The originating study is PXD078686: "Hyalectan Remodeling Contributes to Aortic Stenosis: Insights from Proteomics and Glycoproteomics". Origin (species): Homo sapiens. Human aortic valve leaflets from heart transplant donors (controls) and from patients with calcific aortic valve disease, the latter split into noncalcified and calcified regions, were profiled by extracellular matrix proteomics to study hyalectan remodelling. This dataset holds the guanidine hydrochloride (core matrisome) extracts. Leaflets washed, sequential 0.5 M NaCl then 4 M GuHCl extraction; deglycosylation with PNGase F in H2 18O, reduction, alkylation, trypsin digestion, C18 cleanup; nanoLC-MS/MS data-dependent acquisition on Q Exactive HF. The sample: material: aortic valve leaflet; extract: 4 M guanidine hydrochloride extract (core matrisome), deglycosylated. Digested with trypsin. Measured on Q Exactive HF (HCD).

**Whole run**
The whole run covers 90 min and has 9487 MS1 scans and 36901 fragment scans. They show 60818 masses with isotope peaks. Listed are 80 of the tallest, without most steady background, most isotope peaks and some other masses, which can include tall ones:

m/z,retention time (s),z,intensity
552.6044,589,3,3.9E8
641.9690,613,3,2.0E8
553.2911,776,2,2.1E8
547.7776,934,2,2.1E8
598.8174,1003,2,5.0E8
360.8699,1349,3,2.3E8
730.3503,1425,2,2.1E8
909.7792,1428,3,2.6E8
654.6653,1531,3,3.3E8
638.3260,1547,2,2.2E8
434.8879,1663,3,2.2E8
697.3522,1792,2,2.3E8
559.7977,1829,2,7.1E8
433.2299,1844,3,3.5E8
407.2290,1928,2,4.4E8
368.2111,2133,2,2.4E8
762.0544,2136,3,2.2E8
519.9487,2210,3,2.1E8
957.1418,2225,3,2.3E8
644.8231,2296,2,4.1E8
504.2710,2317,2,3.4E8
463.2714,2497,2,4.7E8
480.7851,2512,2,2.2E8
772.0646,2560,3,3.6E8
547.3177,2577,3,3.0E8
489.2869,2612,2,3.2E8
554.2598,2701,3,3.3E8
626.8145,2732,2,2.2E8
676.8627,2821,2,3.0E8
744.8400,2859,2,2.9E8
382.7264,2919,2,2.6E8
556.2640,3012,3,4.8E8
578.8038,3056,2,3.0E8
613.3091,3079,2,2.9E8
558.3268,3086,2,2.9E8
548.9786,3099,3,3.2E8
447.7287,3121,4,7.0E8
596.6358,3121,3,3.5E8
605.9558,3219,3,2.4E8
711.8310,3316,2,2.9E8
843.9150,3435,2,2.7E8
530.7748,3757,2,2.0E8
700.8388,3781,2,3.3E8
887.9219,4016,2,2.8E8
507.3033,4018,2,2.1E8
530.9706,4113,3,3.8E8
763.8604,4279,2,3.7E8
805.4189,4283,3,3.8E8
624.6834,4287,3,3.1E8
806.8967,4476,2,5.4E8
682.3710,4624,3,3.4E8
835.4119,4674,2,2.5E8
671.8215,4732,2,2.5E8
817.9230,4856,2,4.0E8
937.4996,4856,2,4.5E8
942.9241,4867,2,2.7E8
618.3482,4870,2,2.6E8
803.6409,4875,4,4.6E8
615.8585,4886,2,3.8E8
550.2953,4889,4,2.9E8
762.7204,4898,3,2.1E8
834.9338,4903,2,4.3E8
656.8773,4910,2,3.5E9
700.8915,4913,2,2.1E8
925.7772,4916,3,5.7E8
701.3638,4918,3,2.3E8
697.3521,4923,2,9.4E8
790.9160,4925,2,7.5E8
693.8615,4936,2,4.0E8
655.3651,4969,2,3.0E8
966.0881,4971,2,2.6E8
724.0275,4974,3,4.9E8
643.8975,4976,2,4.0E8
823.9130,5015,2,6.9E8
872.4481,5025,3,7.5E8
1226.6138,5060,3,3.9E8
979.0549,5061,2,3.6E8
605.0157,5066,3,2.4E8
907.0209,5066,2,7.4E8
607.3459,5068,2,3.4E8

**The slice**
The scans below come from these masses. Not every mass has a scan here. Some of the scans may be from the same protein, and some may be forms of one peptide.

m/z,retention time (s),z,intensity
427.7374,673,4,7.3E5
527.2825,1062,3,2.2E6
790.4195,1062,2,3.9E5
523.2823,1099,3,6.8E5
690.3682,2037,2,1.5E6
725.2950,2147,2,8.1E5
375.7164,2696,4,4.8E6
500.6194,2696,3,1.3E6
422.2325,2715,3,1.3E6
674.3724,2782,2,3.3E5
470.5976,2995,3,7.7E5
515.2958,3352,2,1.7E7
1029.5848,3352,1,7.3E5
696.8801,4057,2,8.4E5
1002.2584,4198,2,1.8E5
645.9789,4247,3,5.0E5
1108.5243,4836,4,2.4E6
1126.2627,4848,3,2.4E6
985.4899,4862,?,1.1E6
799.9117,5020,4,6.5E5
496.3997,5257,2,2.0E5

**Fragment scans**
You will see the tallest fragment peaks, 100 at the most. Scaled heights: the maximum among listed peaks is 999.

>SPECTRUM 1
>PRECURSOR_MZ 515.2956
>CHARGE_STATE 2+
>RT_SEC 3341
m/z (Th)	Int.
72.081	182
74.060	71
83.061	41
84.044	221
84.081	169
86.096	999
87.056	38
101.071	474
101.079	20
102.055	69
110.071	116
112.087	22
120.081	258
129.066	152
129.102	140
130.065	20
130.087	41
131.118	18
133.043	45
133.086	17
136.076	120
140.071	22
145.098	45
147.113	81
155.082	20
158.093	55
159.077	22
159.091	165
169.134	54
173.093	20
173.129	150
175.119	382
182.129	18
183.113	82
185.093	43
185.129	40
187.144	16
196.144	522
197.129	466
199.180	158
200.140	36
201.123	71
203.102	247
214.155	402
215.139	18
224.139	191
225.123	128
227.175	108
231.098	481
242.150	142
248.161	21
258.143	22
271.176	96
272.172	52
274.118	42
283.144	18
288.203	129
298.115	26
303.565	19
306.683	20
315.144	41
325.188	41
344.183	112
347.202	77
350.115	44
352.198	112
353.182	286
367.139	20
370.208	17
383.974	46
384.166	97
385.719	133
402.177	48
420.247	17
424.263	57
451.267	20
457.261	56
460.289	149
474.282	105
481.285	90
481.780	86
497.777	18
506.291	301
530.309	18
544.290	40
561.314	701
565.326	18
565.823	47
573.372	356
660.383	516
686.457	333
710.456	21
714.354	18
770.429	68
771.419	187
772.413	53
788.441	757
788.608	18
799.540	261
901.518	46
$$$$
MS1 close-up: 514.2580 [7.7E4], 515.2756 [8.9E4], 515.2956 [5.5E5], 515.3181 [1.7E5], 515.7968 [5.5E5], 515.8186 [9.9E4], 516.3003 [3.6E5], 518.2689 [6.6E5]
Best candidate: QIQVSWLR
Assignment confidence: confident
Matched peaks:
72.08  Imm-V
84.04  Imm-Q-NH3
86.10  Imm-L/I
101.07  a1
112.09  Imm-R-NH3
158.09  y1-NH3
159.09  Imm-W
175.12  y1
214.16  a2
224.14  b2-H2O
225.12  b2-NH3
242.15  b2
271.18  y2-NH3
274.12  internal-SW
288.20  y2
352.20  b3-H2O
353.18  b3-NH3
370.21  b3
385.72  y6-H2O²⁺
451.27  y7²⁺
474.28  y3
506.29  p-H2O²⁺
544.29  y4-NH3
561.31  y4
660.38  y5
770.43  y6-H2O
771.42  y6-NH3
788.44  y6
901.52  y7

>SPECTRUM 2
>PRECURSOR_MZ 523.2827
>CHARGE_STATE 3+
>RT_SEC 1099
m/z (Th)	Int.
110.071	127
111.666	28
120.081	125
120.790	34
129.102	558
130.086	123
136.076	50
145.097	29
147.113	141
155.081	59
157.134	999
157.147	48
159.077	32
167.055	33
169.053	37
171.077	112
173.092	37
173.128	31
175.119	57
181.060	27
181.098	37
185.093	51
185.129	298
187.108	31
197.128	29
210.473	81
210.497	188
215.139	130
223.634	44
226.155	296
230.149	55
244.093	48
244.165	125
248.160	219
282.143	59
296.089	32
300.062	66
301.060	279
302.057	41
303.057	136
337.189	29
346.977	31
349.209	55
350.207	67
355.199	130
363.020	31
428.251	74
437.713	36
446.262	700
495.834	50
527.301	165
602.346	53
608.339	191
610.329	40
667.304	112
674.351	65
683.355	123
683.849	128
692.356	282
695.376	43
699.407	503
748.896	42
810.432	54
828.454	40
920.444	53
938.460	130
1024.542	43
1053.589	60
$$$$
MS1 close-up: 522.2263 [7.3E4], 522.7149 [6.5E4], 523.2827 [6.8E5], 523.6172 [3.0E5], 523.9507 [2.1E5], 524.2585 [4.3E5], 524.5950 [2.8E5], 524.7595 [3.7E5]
Best candidate: ALENSPKEPGVPTTK
Assignment confidence: confident
Matched peaks:
129.10  y1-H2O
130.09  y1-NH3
147.11  y1
155.08  internal-PG
157.13  a2
185.09  internal-SP
185.13  b2
197.13  internal-VP
223.63  y4²⁺
226.16  internal-PK
230.15  y2-H2O
244.09  internal-EN
248.16  y2
337.19  internal-PKE-H2O
349.21  y3
350.21  y7²⁺
355.20  internal-PKE
428.25  y4-H2O
446.26  y4
527.30  y10²⁺
602.35  y6
608.34  internal-PKEPGV
610.33  b12²⁺
683.36  y13-H2O²⁺
683.85  y13-NH3²⁺
692.36  y13²⁺
699.41  y7
748.90  y14²⁺
810.43  y8-H2O
828.45  y8
1053.59  y10

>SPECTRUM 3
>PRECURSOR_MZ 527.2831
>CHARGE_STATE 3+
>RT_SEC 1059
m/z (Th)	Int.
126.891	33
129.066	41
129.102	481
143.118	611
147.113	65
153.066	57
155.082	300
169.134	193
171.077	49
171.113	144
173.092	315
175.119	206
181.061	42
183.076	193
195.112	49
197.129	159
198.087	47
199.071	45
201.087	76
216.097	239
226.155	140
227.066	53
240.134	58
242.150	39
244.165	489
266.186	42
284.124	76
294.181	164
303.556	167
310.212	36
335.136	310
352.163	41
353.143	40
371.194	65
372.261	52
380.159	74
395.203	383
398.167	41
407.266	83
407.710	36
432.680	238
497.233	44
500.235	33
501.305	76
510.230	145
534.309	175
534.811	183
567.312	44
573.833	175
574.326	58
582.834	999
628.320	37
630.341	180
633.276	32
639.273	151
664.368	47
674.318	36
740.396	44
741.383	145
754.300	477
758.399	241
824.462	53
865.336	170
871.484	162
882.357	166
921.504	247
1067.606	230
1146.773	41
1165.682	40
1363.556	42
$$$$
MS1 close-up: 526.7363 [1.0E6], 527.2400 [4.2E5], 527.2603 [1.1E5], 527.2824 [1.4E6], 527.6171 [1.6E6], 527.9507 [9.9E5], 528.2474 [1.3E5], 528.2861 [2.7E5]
Best candidate: EATNPPVIQEEKPK
Assignment confidence: confident
Matched peaks:
129.10  y1-H2O
147.11  y1
173.09  a2
183.08  b2-H2O
201.09  b2
226.16  y2-H2O
242.15  y4-H2O²⁺
244.17  y2
284.12  b3-H2O
294.18  internal-PPV
310.21  internal-PVI
371.19  y6-NH3²⁺
372.26  y3
398.17  b4-H2O
407.27  internal-PPVI
500.24  internal-IQEE
501.31  y4
534.31  y9²⁺
534.81  y9²⁺ iso1
567.31  internal-PVIQE
573.83  y10-H2O²⁺
574.33  y10-NH3²⁺
582.83  y10²⁺
630.34  y5
664.37  internal-PPVIQE
740.40  y6-H2O
741.38  y6-NH3
758.40  y6
871.48  y7
1067.61  y9
Looks chimeric with: GLQDEDGYR, 2+, precursor 526.74. Ions: b2 171.11, y1 175.12, y3 395.20, y4 510.23, y5 639.27, y6 754.30, y7 882.36

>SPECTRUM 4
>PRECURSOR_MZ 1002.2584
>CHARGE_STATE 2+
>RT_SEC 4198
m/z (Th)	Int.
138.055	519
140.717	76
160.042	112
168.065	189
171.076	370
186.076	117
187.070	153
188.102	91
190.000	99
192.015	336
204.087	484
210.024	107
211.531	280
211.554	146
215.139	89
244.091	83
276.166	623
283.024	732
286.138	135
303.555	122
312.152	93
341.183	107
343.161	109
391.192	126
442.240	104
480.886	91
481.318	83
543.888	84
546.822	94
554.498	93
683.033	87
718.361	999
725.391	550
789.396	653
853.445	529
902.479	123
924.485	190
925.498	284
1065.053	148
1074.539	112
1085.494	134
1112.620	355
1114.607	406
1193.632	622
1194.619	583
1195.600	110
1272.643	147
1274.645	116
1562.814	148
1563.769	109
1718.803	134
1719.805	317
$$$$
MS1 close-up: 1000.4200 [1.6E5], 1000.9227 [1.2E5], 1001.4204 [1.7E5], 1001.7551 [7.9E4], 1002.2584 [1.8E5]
Best candidate: unidentified

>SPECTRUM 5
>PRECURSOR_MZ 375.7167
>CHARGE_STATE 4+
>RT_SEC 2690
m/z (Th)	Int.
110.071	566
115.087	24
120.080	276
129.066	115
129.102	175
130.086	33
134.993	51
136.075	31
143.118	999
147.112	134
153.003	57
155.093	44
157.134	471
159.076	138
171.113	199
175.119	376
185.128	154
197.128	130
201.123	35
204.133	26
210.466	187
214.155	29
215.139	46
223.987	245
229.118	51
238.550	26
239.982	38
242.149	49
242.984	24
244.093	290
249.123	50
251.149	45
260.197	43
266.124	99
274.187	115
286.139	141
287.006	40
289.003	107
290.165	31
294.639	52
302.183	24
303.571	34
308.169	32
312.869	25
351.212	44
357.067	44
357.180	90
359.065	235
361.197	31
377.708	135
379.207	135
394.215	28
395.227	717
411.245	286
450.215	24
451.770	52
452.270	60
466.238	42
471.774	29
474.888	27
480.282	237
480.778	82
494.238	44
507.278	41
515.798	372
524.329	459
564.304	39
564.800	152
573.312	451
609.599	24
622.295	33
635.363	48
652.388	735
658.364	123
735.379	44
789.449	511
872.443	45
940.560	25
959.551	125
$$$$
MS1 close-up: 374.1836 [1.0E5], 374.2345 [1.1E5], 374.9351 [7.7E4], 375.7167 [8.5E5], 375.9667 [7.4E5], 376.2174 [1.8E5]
Best candidate: LAGLDAGLHQLHVR
Assignment confidence: confident
Matched peaks:
110.07  Imm-H
129.07  internal-AG
143.12  internal-GL-CO
157.13  a2
171.11  internal-GL
175.12  y1
185.13  b2
201.12  internal-LD-CO
214.16  a3
229.12  internal-LD
242.15  b3
244.09  internal-DAG
251.15  internal-LH
266.12  internal-HQ
274.19  y2
286.14  internal-GLD
308.17  internal-GLH
379.21  internal-LHQ
394.22  y3-NH3
395.23  y6²⁺
411.25  y3
451.77  y7²⁺
480.28  y8²⁺
515.80  y9²⁺
524.33  y4
564.30  y10-H2O²⁺
564.80  y10-NH3²⁺
573.31  y10²⁺
635.36  y5-NH3
652.39  y5
658.36  y12²⁺
789.45  y6
959.55  y8

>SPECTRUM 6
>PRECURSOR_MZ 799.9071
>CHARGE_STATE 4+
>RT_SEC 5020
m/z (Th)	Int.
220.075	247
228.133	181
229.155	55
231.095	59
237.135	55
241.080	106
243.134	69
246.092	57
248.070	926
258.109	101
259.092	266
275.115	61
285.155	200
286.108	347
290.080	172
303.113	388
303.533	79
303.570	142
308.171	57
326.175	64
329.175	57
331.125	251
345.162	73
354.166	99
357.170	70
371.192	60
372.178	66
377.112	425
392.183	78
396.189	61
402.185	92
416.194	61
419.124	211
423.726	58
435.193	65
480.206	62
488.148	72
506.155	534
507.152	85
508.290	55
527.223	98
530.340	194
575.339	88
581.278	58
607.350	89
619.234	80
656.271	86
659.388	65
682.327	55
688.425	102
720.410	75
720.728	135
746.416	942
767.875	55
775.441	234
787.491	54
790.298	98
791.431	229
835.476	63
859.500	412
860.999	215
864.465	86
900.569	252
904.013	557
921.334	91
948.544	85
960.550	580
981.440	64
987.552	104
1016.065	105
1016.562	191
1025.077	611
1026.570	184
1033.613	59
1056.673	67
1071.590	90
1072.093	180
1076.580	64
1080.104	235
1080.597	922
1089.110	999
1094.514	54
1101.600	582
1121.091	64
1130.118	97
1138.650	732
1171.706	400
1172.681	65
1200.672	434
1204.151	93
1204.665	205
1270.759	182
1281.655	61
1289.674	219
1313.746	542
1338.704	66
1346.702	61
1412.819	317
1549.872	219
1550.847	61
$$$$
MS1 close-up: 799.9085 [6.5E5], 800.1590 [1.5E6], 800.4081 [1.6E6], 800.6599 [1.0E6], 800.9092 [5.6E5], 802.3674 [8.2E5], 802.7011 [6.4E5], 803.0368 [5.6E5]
Best candidate: SC[Carbamidomethyl]EELGNMVQELSGLHVLVNQLSENLKR
Assignment confidence: confident
Matched peaks:
220.08  a2
228.13  internal-VQ
231.10  internal-EE-CO
237.14  internal-HV
241.08  internal-EE-H2O
243.13  internal-EL
246.09  internal-NM
248.07  b2
258.11  internal-QE
259.09  internal-EE
285.16  internal-LGN
290.08  internal-C[Carbamidomethyl]E
303.11  internal-GNM
308.17  internal-GLH
331.13  internal-SEN
345.16  internal-NMV
354.17  internal-EEL-H2O
371.19  internal-QEL
372.18  internal-EEL
377.11  b3
416.19  internal-LGNM
419.12  internal-C[Carbamidomethyl]EE
488.15  b4-H2O
506.16  b4
530.34  y4
619.23  b5
659.39  y5
746.42  y6
775.44  y13²⁺
790.30  b7
859.50  y7
904.01  y16²⁺
921.33  b8
960.55  y17²⁺
987.55  y8
1016.07  y18-H2O²⁺
1016.56  y18-NH3²⁺
1025.08  y18²⁺
1080.10  y19-H2O²⁺
1080.60  y19-NH3²⁺
1089.11  y19²⁺
1101.60  y9
1130.12  y20-NH3²⁺
1138.65  y20²⁺
1200.67  y10
1204.15  y21²⁺
1289.67  y23²⁺
1313.75  y11
1412.82  y12
1549.87  y13

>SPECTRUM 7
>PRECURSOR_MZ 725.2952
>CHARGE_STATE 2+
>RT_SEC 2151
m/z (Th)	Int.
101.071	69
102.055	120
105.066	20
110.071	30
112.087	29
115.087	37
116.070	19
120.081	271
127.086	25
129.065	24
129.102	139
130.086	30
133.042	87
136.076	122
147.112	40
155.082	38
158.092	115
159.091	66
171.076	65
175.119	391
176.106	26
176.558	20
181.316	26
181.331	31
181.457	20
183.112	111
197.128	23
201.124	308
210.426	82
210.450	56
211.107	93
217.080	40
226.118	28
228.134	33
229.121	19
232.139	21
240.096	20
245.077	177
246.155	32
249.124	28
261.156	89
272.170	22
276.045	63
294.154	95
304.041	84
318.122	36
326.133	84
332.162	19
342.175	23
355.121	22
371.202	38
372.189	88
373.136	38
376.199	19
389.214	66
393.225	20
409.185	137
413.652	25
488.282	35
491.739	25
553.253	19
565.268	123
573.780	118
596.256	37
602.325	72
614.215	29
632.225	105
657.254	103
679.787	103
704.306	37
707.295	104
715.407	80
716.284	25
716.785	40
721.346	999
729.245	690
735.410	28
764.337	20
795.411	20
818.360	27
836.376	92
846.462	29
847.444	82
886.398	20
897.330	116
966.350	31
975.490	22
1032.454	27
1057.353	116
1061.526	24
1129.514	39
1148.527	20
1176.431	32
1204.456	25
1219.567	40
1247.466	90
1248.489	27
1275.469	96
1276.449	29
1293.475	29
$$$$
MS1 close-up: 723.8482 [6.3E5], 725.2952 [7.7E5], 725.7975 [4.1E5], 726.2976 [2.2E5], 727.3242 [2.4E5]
Best candidate: C[Pyro-carbamidomethyl]C[Carbamidomethyl]PGRDPAC[Carbamidomethyl]FAR
Assignment confidence: probable
Matched peaks:
112.09  Imm-R-NH3
120.08  Imm-F
127.09  internal-PG-CO
133.04  Imm-C(cam)
155.08  internal-PG
158.09  y1-NH3
175.12  y1
246.16  y2
276.05  a2
304.04  b2
376.20  y3-NH3
393.23  y3
413.65  b7²⁺
553.25  y4
565.27  y10-NH3²⁺
573.78  y10²⁺
614.22  b5
704.31  y6-NH3
716.28  p-H2O²⁺
716.79  p-NH3²⁺
721.35  y6
729.25  b6
818.36  y7-H2O
836.38  y7
897.33  b8
1032.45  y9-NH3
1057.35  b9
1129.51  y10-NH3
1247.47  a11
1275.47  b11

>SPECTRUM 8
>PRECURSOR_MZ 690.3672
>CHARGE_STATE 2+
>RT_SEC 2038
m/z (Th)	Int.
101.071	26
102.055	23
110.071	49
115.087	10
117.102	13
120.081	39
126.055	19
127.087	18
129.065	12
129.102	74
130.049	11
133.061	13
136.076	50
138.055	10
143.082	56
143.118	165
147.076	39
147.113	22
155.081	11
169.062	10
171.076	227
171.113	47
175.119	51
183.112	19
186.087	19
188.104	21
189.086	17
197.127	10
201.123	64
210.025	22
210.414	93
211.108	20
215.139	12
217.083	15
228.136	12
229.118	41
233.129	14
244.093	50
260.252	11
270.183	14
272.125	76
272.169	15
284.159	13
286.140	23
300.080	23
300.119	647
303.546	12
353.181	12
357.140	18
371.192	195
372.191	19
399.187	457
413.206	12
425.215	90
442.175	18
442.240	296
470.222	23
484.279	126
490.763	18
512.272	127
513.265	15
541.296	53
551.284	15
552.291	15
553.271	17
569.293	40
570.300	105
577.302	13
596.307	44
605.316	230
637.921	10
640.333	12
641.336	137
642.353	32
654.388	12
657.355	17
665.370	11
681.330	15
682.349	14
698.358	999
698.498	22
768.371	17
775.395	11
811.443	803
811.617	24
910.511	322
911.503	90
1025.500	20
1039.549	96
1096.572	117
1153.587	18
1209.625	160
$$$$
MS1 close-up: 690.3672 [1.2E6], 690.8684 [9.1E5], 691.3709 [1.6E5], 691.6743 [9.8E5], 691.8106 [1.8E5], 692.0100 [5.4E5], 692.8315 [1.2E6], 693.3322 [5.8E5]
Best candidate: GLP[Oxidation]GEVLGAQP[Oxidation]GPR
Assignment confidence: likely
Matched peaks:
101.07  Imm-Q
102.06  Imm-E
127.09  internal-GP-CO
129.07  internal-GA
143.08  internal-P[Oxidation]G-CO
143.12  a2
155.08  internal-GP
171.08  internal-P[Oxidation]G
171.11  b2
175.12  y1
201.12  internal-EV-CO
211.11  internal-EV-H2O
229.12  internal-EV
270.18  internal-VLG
272.17  y2
284.16  b3
286.14  internal-GEV
300.12  internal-P[Oxidation]GE
399.19  internal-P[Oxidation]GEV
413.21  internal-LP[Oxidation]GE
425.22  y4-NH3
442.24  y4
470.22  b5
512.27  internal-P[Oxidation]GEVL
541.30  a6
551.28  b6-H2O
553.27  y5-NH3
569.29  b6
570.30  y5
596.31  y12-H2O²⁺
605.32  y12²⁺
641.34  y6
681.33  y7-NH3
698.36  y7
811.44  y8
910.51  y9
1039.55  y10
1096.57  y11
1209.63  y12

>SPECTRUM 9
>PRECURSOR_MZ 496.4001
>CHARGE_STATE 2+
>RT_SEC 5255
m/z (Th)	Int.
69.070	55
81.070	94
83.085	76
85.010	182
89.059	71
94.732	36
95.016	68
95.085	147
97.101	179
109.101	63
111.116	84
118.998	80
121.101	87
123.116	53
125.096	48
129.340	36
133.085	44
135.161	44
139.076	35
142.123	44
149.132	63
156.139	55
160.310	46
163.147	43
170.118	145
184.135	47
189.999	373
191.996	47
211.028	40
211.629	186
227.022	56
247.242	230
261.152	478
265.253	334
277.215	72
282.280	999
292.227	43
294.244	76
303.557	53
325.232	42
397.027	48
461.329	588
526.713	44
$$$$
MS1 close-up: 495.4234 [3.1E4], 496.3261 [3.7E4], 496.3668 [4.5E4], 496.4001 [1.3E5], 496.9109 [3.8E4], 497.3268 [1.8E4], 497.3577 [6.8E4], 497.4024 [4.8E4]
Best candidate: unassigned

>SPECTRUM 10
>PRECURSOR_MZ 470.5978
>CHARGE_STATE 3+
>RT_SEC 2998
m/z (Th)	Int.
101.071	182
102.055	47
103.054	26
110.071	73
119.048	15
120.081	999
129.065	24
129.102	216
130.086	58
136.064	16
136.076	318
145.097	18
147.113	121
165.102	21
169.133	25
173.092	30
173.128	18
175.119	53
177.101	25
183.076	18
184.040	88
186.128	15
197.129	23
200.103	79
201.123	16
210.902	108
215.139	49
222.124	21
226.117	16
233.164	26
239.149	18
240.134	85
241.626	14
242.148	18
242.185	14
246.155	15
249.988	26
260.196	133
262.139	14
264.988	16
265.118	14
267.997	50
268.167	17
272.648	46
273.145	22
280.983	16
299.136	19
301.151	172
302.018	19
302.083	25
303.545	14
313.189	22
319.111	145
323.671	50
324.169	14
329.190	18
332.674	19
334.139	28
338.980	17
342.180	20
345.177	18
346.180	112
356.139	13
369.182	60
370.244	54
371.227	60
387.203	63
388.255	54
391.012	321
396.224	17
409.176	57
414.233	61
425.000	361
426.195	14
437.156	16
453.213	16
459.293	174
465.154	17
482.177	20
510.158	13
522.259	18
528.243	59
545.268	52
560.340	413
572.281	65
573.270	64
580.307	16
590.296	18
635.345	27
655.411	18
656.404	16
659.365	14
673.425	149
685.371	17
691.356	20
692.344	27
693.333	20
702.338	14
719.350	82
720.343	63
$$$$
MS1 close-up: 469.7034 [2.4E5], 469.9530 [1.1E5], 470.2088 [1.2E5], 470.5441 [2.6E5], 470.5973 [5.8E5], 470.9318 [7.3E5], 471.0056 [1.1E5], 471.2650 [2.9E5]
Best candidate: QKEGFFLTAQLK
Assignment confidence: confident
Matched peaks:
101.07  a1
102.06  Imm-E
120.08  b2-H2O²⁺
129.10  y1-H2O
130.09  y1-NH3
145.10  internal-TA-CO
147.11  y1
173.09  internal-TA
197.13  internal-LT-H2O
200.10  internal-AQ
215.14  internal-LT
239.15  b2-H2O
240.13  b2-NH3
242.15  internal-QL
242.19  y2-H2O
260.20  y2
301.15  internal-TAQ
313.19  internal-AQL
334.14  internal-EGF
369.18  b6²⁺
370.24  y3-H2O
371.23  y3-NH3
388.26  y3
414.23  internal-LTAQ
426.20  b4-NH3
459.29  y4
560.34  y5
572.28  b5-H2O
573.27  b5-NH3
590.30  b5
655.41  y6-H2O
656.40  y6-NH3
673.43  y6
719.35  b6-H2O
720.34  b6-NH3

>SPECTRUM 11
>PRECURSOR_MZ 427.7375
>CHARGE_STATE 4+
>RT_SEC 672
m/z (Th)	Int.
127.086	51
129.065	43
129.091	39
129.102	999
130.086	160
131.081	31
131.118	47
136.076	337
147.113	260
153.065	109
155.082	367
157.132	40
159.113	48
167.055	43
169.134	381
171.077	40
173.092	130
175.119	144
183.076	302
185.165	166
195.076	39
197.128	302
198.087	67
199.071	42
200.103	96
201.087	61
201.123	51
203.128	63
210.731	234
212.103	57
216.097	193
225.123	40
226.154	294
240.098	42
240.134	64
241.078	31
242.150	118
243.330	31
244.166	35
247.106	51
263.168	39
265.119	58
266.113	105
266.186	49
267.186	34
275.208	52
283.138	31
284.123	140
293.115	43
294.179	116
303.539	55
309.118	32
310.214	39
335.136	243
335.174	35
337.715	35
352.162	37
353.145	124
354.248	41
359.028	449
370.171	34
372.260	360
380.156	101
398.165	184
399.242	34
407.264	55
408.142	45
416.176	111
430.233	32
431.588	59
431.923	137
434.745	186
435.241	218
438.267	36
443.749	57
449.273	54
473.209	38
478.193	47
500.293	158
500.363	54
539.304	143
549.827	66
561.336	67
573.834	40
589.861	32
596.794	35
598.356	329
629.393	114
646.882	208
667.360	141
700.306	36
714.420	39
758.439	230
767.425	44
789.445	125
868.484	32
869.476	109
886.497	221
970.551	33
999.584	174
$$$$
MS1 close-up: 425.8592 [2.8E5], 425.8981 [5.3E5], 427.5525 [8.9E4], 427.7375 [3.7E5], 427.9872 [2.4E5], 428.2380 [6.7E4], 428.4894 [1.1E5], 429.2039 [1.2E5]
Relative to scan 3, the neutral mass is about 128.09 Da heavier. The peaks in common include scan 3's b2 and y1. Moved by the same mass: scan 3's y2 to 372.26 (y3 here), y4 to 629.39 (y5 here), y5 to 758.44 (y6 here), y6 to 886.50 (y7 here), y7 to 999.58 (y8 here).
Best candidate: EATNPPVIQEEKPKK
Assignment confidence: confident
Matched peaks:
129.10  y1-H2O
130.09  y1-NH3
147.11  y1
173.09  a2
183.08  b2-H2O
201.09  b2
275.21  y2
284.12  b3-H2O
294.18  internal-PPV
310.21  internal-PVI
354.25  y3-H2O
372.26  y3
398.17  b4-H2O
399.24  y10³⁺
407.26  internal-PPVI
416.18  b4
431.59  y11³⁺
434.75  y7-H2O²⁺
435.24  y7-NH3²⁺
438.27  internal-PVIQ
443.75  y7²⁺
500.29  y8²⁺
549.83  y9²⁺
598.36  y10²⁺
629.39  y5
646.88  y11²⁺
758.44  y6
868.48  y7-H2O
869.48  y7-NH3
886.50  y7
999.58  y8

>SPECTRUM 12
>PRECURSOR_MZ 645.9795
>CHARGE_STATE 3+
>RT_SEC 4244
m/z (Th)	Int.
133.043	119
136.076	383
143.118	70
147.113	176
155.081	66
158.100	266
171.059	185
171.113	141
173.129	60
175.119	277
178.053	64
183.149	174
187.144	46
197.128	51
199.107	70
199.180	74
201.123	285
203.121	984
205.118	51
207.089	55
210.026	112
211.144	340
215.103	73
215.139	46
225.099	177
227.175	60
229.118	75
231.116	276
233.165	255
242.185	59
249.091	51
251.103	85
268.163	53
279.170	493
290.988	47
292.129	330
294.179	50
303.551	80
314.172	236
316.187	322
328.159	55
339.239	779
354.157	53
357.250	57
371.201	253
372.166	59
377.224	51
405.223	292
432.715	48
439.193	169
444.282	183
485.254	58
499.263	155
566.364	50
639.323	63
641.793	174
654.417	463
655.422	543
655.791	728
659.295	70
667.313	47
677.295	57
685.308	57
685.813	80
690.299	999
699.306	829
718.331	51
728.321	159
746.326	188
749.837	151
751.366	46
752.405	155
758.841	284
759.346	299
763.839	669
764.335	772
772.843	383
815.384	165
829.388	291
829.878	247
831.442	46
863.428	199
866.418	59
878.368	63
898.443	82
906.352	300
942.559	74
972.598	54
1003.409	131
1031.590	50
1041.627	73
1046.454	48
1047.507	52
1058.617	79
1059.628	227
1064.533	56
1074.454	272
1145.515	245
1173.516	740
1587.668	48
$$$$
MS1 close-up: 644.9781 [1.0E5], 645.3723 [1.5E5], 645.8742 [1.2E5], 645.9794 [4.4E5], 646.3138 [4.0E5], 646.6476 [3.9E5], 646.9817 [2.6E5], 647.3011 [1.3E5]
Best candidate: RVDQC[Carbamidomethyl]SC[Carbamidomethyl]PAVHSFIFI
Assignment confidence: confident
Matched peaks:
133.04  Imm-C(cam)
279.17  y2
354.16  internal-HSF-H2O
371.20  b3
372.17  internal-HSF
405.22  internal-PAVH
485.25  internal-HSFI
499.26  b4
639.32  y11²⁺
655.79  b11²⁺
659.30  b5
690.30  b12-H2O²⁺
699.31  b12²⁺
718.33  a6
728.32  b6-H2O
746.33  b6
763.84  b13-H2O²⁺
764.34  b13-NH3²⁺
772.84  b13²⁺
829.39  b14²⁺
878.37  a7
906.35  b7
1003.41  b8
1046.45  a9
1074.45  b9
1145.52  a10
1173.52  b10

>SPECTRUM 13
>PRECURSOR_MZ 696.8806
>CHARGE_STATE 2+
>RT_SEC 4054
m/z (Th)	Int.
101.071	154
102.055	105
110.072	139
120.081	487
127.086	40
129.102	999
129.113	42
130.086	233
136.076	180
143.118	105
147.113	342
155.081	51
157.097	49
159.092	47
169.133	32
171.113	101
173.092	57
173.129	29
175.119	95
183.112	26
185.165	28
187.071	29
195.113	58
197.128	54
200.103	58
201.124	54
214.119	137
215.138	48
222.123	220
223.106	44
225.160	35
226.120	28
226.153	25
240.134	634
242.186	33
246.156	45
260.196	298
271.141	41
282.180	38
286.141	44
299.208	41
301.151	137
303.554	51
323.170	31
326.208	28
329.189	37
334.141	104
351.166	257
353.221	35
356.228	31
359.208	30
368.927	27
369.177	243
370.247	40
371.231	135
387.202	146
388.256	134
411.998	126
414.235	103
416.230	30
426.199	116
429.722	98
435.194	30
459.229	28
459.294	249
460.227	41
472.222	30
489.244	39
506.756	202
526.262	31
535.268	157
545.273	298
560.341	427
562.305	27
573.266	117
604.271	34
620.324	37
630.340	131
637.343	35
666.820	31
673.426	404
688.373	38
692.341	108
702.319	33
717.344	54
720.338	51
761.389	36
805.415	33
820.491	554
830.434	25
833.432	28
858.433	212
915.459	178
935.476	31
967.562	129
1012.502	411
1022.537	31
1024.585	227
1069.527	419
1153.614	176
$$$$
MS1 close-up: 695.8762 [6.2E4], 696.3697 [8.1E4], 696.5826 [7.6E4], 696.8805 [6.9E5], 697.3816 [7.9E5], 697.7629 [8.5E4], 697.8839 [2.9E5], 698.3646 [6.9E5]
Compared with scan 10, the neutral mass is about 17.02 Da lighter. The peaks in common include that scan's y1, y2, y3, y4, y5 and y6. Shifted by that mass: scan 10's b5 to 573.27.
Best candidate: [Gln->pyro-Glu]-QKEGFFLTAQLK
Assignment confidence: confident
Matched peaks:
101.07  Imm-Q
102.06  Imm-E
120.08  Imm-F
129.10  y1-H2O
130.09  y1-NH3
147.11  y1
155.08  internal-TA-H2O
173.09  internal-TA
187.07  internal-EG
197.13  internal-LT-H2O
200.10  internal-AQ
215.14  internal-LT
222.12  b2-H2O
223.11  b2-NH3
240.13  b2
242.19  y2-H2O
260.20  y2
301.15  internal-TAQ
334.14  internal-EGF
351.17  b3-H2O
369.18  b3
370.25  y3-H2O
371.23  y3-NH3
388.26  y3
414.24  internal-LTAQ
426.20  b4
459.23  b8-NH3²⁺
459.29  y4
545.27  a5
560.34  y5
573.27  b5
673.43  y6
688.37  p-NH3²⁺
692.34  a6
702.32  b6-H2O
720.34  b6
820.49  y7
967.56  y8
1024.59  y9
1153.61  y10

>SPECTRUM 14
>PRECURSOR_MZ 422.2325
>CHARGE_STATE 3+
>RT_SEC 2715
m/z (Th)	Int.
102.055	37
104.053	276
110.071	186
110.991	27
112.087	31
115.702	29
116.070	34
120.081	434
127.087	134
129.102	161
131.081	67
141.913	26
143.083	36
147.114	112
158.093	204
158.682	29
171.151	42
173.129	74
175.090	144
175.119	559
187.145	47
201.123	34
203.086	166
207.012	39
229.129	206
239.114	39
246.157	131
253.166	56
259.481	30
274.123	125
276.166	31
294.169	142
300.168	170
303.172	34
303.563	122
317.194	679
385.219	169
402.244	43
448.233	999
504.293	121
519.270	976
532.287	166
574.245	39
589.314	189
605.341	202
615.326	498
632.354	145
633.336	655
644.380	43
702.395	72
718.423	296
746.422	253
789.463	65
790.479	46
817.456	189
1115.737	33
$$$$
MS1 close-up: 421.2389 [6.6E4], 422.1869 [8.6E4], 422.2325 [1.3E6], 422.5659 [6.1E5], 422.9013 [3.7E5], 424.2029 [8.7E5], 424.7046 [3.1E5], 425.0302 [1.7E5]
Best candidate: LRDFTLAMAAR
Assignment confidence: confident
Matched peaks:
104.05  Imm-M
112.09  Imm-R-NH3
120.08  Imm-F
127.09  b2-NH3²⁺
143.08  internal-AA
158.09  y1-NH3
175.09  internal-AM-CO
175.12  y1
203.09  internal-AM
229.13  y2-NH3
246.16  y2
253.17  b2-NH3
274.12  internal-AMA
300.17  y3-NH3
317.19  y3
385.22  b3
448.23  y4
504.29  a4
519.27  y5
532.29  b4
605.34  a5
615.33  b5-H2O
632.35  y6
633.34  b5
718.42  a6
746.42  b6
789.46  a7
817.46  b7

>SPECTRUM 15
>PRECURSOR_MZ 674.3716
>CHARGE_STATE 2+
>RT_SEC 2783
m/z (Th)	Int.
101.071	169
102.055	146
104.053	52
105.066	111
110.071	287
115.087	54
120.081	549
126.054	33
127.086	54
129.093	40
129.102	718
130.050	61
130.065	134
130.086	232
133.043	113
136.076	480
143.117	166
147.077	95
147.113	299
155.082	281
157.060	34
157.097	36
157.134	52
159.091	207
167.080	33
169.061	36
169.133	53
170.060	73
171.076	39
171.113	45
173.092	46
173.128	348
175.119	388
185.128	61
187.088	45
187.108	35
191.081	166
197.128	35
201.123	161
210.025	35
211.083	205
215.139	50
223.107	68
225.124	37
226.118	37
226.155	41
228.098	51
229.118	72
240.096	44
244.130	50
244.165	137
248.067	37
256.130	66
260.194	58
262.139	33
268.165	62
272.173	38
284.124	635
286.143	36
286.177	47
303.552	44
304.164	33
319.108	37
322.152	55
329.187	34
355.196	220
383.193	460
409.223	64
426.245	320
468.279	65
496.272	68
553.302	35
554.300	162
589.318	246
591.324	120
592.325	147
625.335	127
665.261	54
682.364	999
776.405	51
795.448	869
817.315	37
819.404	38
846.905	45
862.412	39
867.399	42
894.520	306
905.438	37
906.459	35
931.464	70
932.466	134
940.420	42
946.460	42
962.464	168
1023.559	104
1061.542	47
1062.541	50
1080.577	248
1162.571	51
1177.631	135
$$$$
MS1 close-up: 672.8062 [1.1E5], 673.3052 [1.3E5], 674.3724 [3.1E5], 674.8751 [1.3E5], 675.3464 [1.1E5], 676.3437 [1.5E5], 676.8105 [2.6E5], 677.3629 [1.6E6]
Best candidate: GLPGEVLGAQPGPR
Assignment confidence: confident
Matched peaks:
101.07  Imm-Q
102.06  Imm-E
143.12  a2
171.11  b2
175.12  y1
268.17  b3
272.17  y2
284.12  internal-PGE
329.19  y3
383.19  internal-PGEV
409.22  y4-NH3
426.25  y4
553.30  b6
554.30  y5
589.32  y12²⁺
625.34  y6
682.36  y7
795.45  y8
894.52  y9
1023.56  y10
1080.58  y11
1177.63  y12

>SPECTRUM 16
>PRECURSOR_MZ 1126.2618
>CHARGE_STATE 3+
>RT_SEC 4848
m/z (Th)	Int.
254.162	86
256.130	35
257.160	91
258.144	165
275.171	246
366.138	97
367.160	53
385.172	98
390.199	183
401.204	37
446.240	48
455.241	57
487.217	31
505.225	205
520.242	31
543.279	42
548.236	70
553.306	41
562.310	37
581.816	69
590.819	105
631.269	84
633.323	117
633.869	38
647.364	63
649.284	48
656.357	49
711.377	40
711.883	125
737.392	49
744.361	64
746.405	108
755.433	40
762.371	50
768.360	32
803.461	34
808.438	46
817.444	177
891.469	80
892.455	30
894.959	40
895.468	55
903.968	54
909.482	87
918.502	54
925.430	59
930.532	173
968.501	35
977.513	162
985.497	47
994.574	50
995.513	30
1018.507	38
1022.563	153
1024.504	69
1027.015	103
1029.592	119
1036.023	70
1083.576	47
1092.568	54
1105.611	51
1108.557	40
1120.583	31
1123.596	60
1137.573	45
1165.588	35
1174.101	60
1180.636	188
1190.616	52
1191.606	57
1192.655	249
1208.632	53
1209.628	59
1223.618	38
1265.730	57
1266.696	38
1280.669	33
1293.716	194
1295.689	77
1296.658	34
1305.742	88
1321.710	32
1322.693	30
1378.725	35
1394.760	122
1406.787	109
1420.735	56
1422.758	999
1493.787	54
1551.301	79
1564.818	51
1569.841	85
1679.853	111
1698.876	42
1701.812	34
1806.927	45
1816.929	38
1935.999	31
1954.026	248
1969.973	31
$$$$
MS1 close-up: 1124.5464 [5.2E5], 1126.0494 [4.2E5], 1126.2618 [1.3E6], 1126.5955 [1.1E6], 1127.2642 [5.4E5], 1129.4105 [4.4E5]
Best candidate: unknown

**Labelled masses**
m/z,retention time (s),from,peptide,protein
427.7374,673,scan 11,EATNPPVIQEEKPKK,PDIA3
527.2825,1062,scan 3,EATNPPVIQEEKPK,PDIA3
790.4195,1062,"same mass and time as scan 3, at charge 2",EATNPPVIQEEKPK,PDIA3
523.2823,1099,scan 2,ALENSPKEPGVPTTK,PRG4
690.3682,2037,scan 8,GLP[Oxidation]GEVLGAQP[Oxidation]GPR (uncertain),"COL4A2, if the peptide is right"
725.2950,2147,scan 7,C[Pyro-carbamidomethyl]C[Carbamidomethyl]PGRDPAC[Carbamidomethyl]FAR,SBSPON
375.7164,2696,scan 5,LAGLDAGLHQLHVR,CLEC11A
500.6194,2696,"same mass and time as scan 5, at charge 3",LAGLDAGLHQLHVR,CLEC11A
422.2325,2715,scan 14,LRDFTLAMAAR,OLFML3
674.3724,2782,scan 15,GLPGEVLGAQPGPR,COL4A2
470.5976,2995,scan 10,QKEGFFLTAQLK,THBS2
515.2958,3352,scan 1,QIQVSWLR,IGHM
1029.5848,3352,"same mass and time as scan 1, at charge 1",QIQVSWLR,IGHM
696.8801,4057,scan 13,[Gln->pyro-Glu]-QKEGFFLTAQLK,THBS2
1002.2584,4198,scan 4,no label,-
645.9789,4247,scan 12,RVDQC[Carbamidomethyl]SC[Carbamidomethyl]PAVHSFIFI,SBSPON
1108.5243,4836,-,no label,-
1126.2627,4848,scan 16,no label,-
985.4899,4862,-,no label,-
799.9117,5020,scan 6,SC[Carbamidomethyl]EELGNMVQELSGLHVLVNQLSENLKR,THBS2
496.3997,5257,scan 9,no label,-

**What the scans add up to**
- Scans 3 and 11: 2 peptides of Protein disulfide-isomerase A3 (PDIA3, P30101). These scans cover residues 483-497 of its 505 residues.
- Scans 6, 10 and 13: 2 peptides of Thrombospondin-2 (THBS2, P35442). These scans cover residues 80-91 and 269-296 of its 1172 residues.
- Scans 7 and 12: 2 peptides of Somatomedin-B and thrombospondin type-1 domain-containing protein (SBSPON, Q8IVN8). These scans cover residues 28-39 and 249-264 of its 264 residues.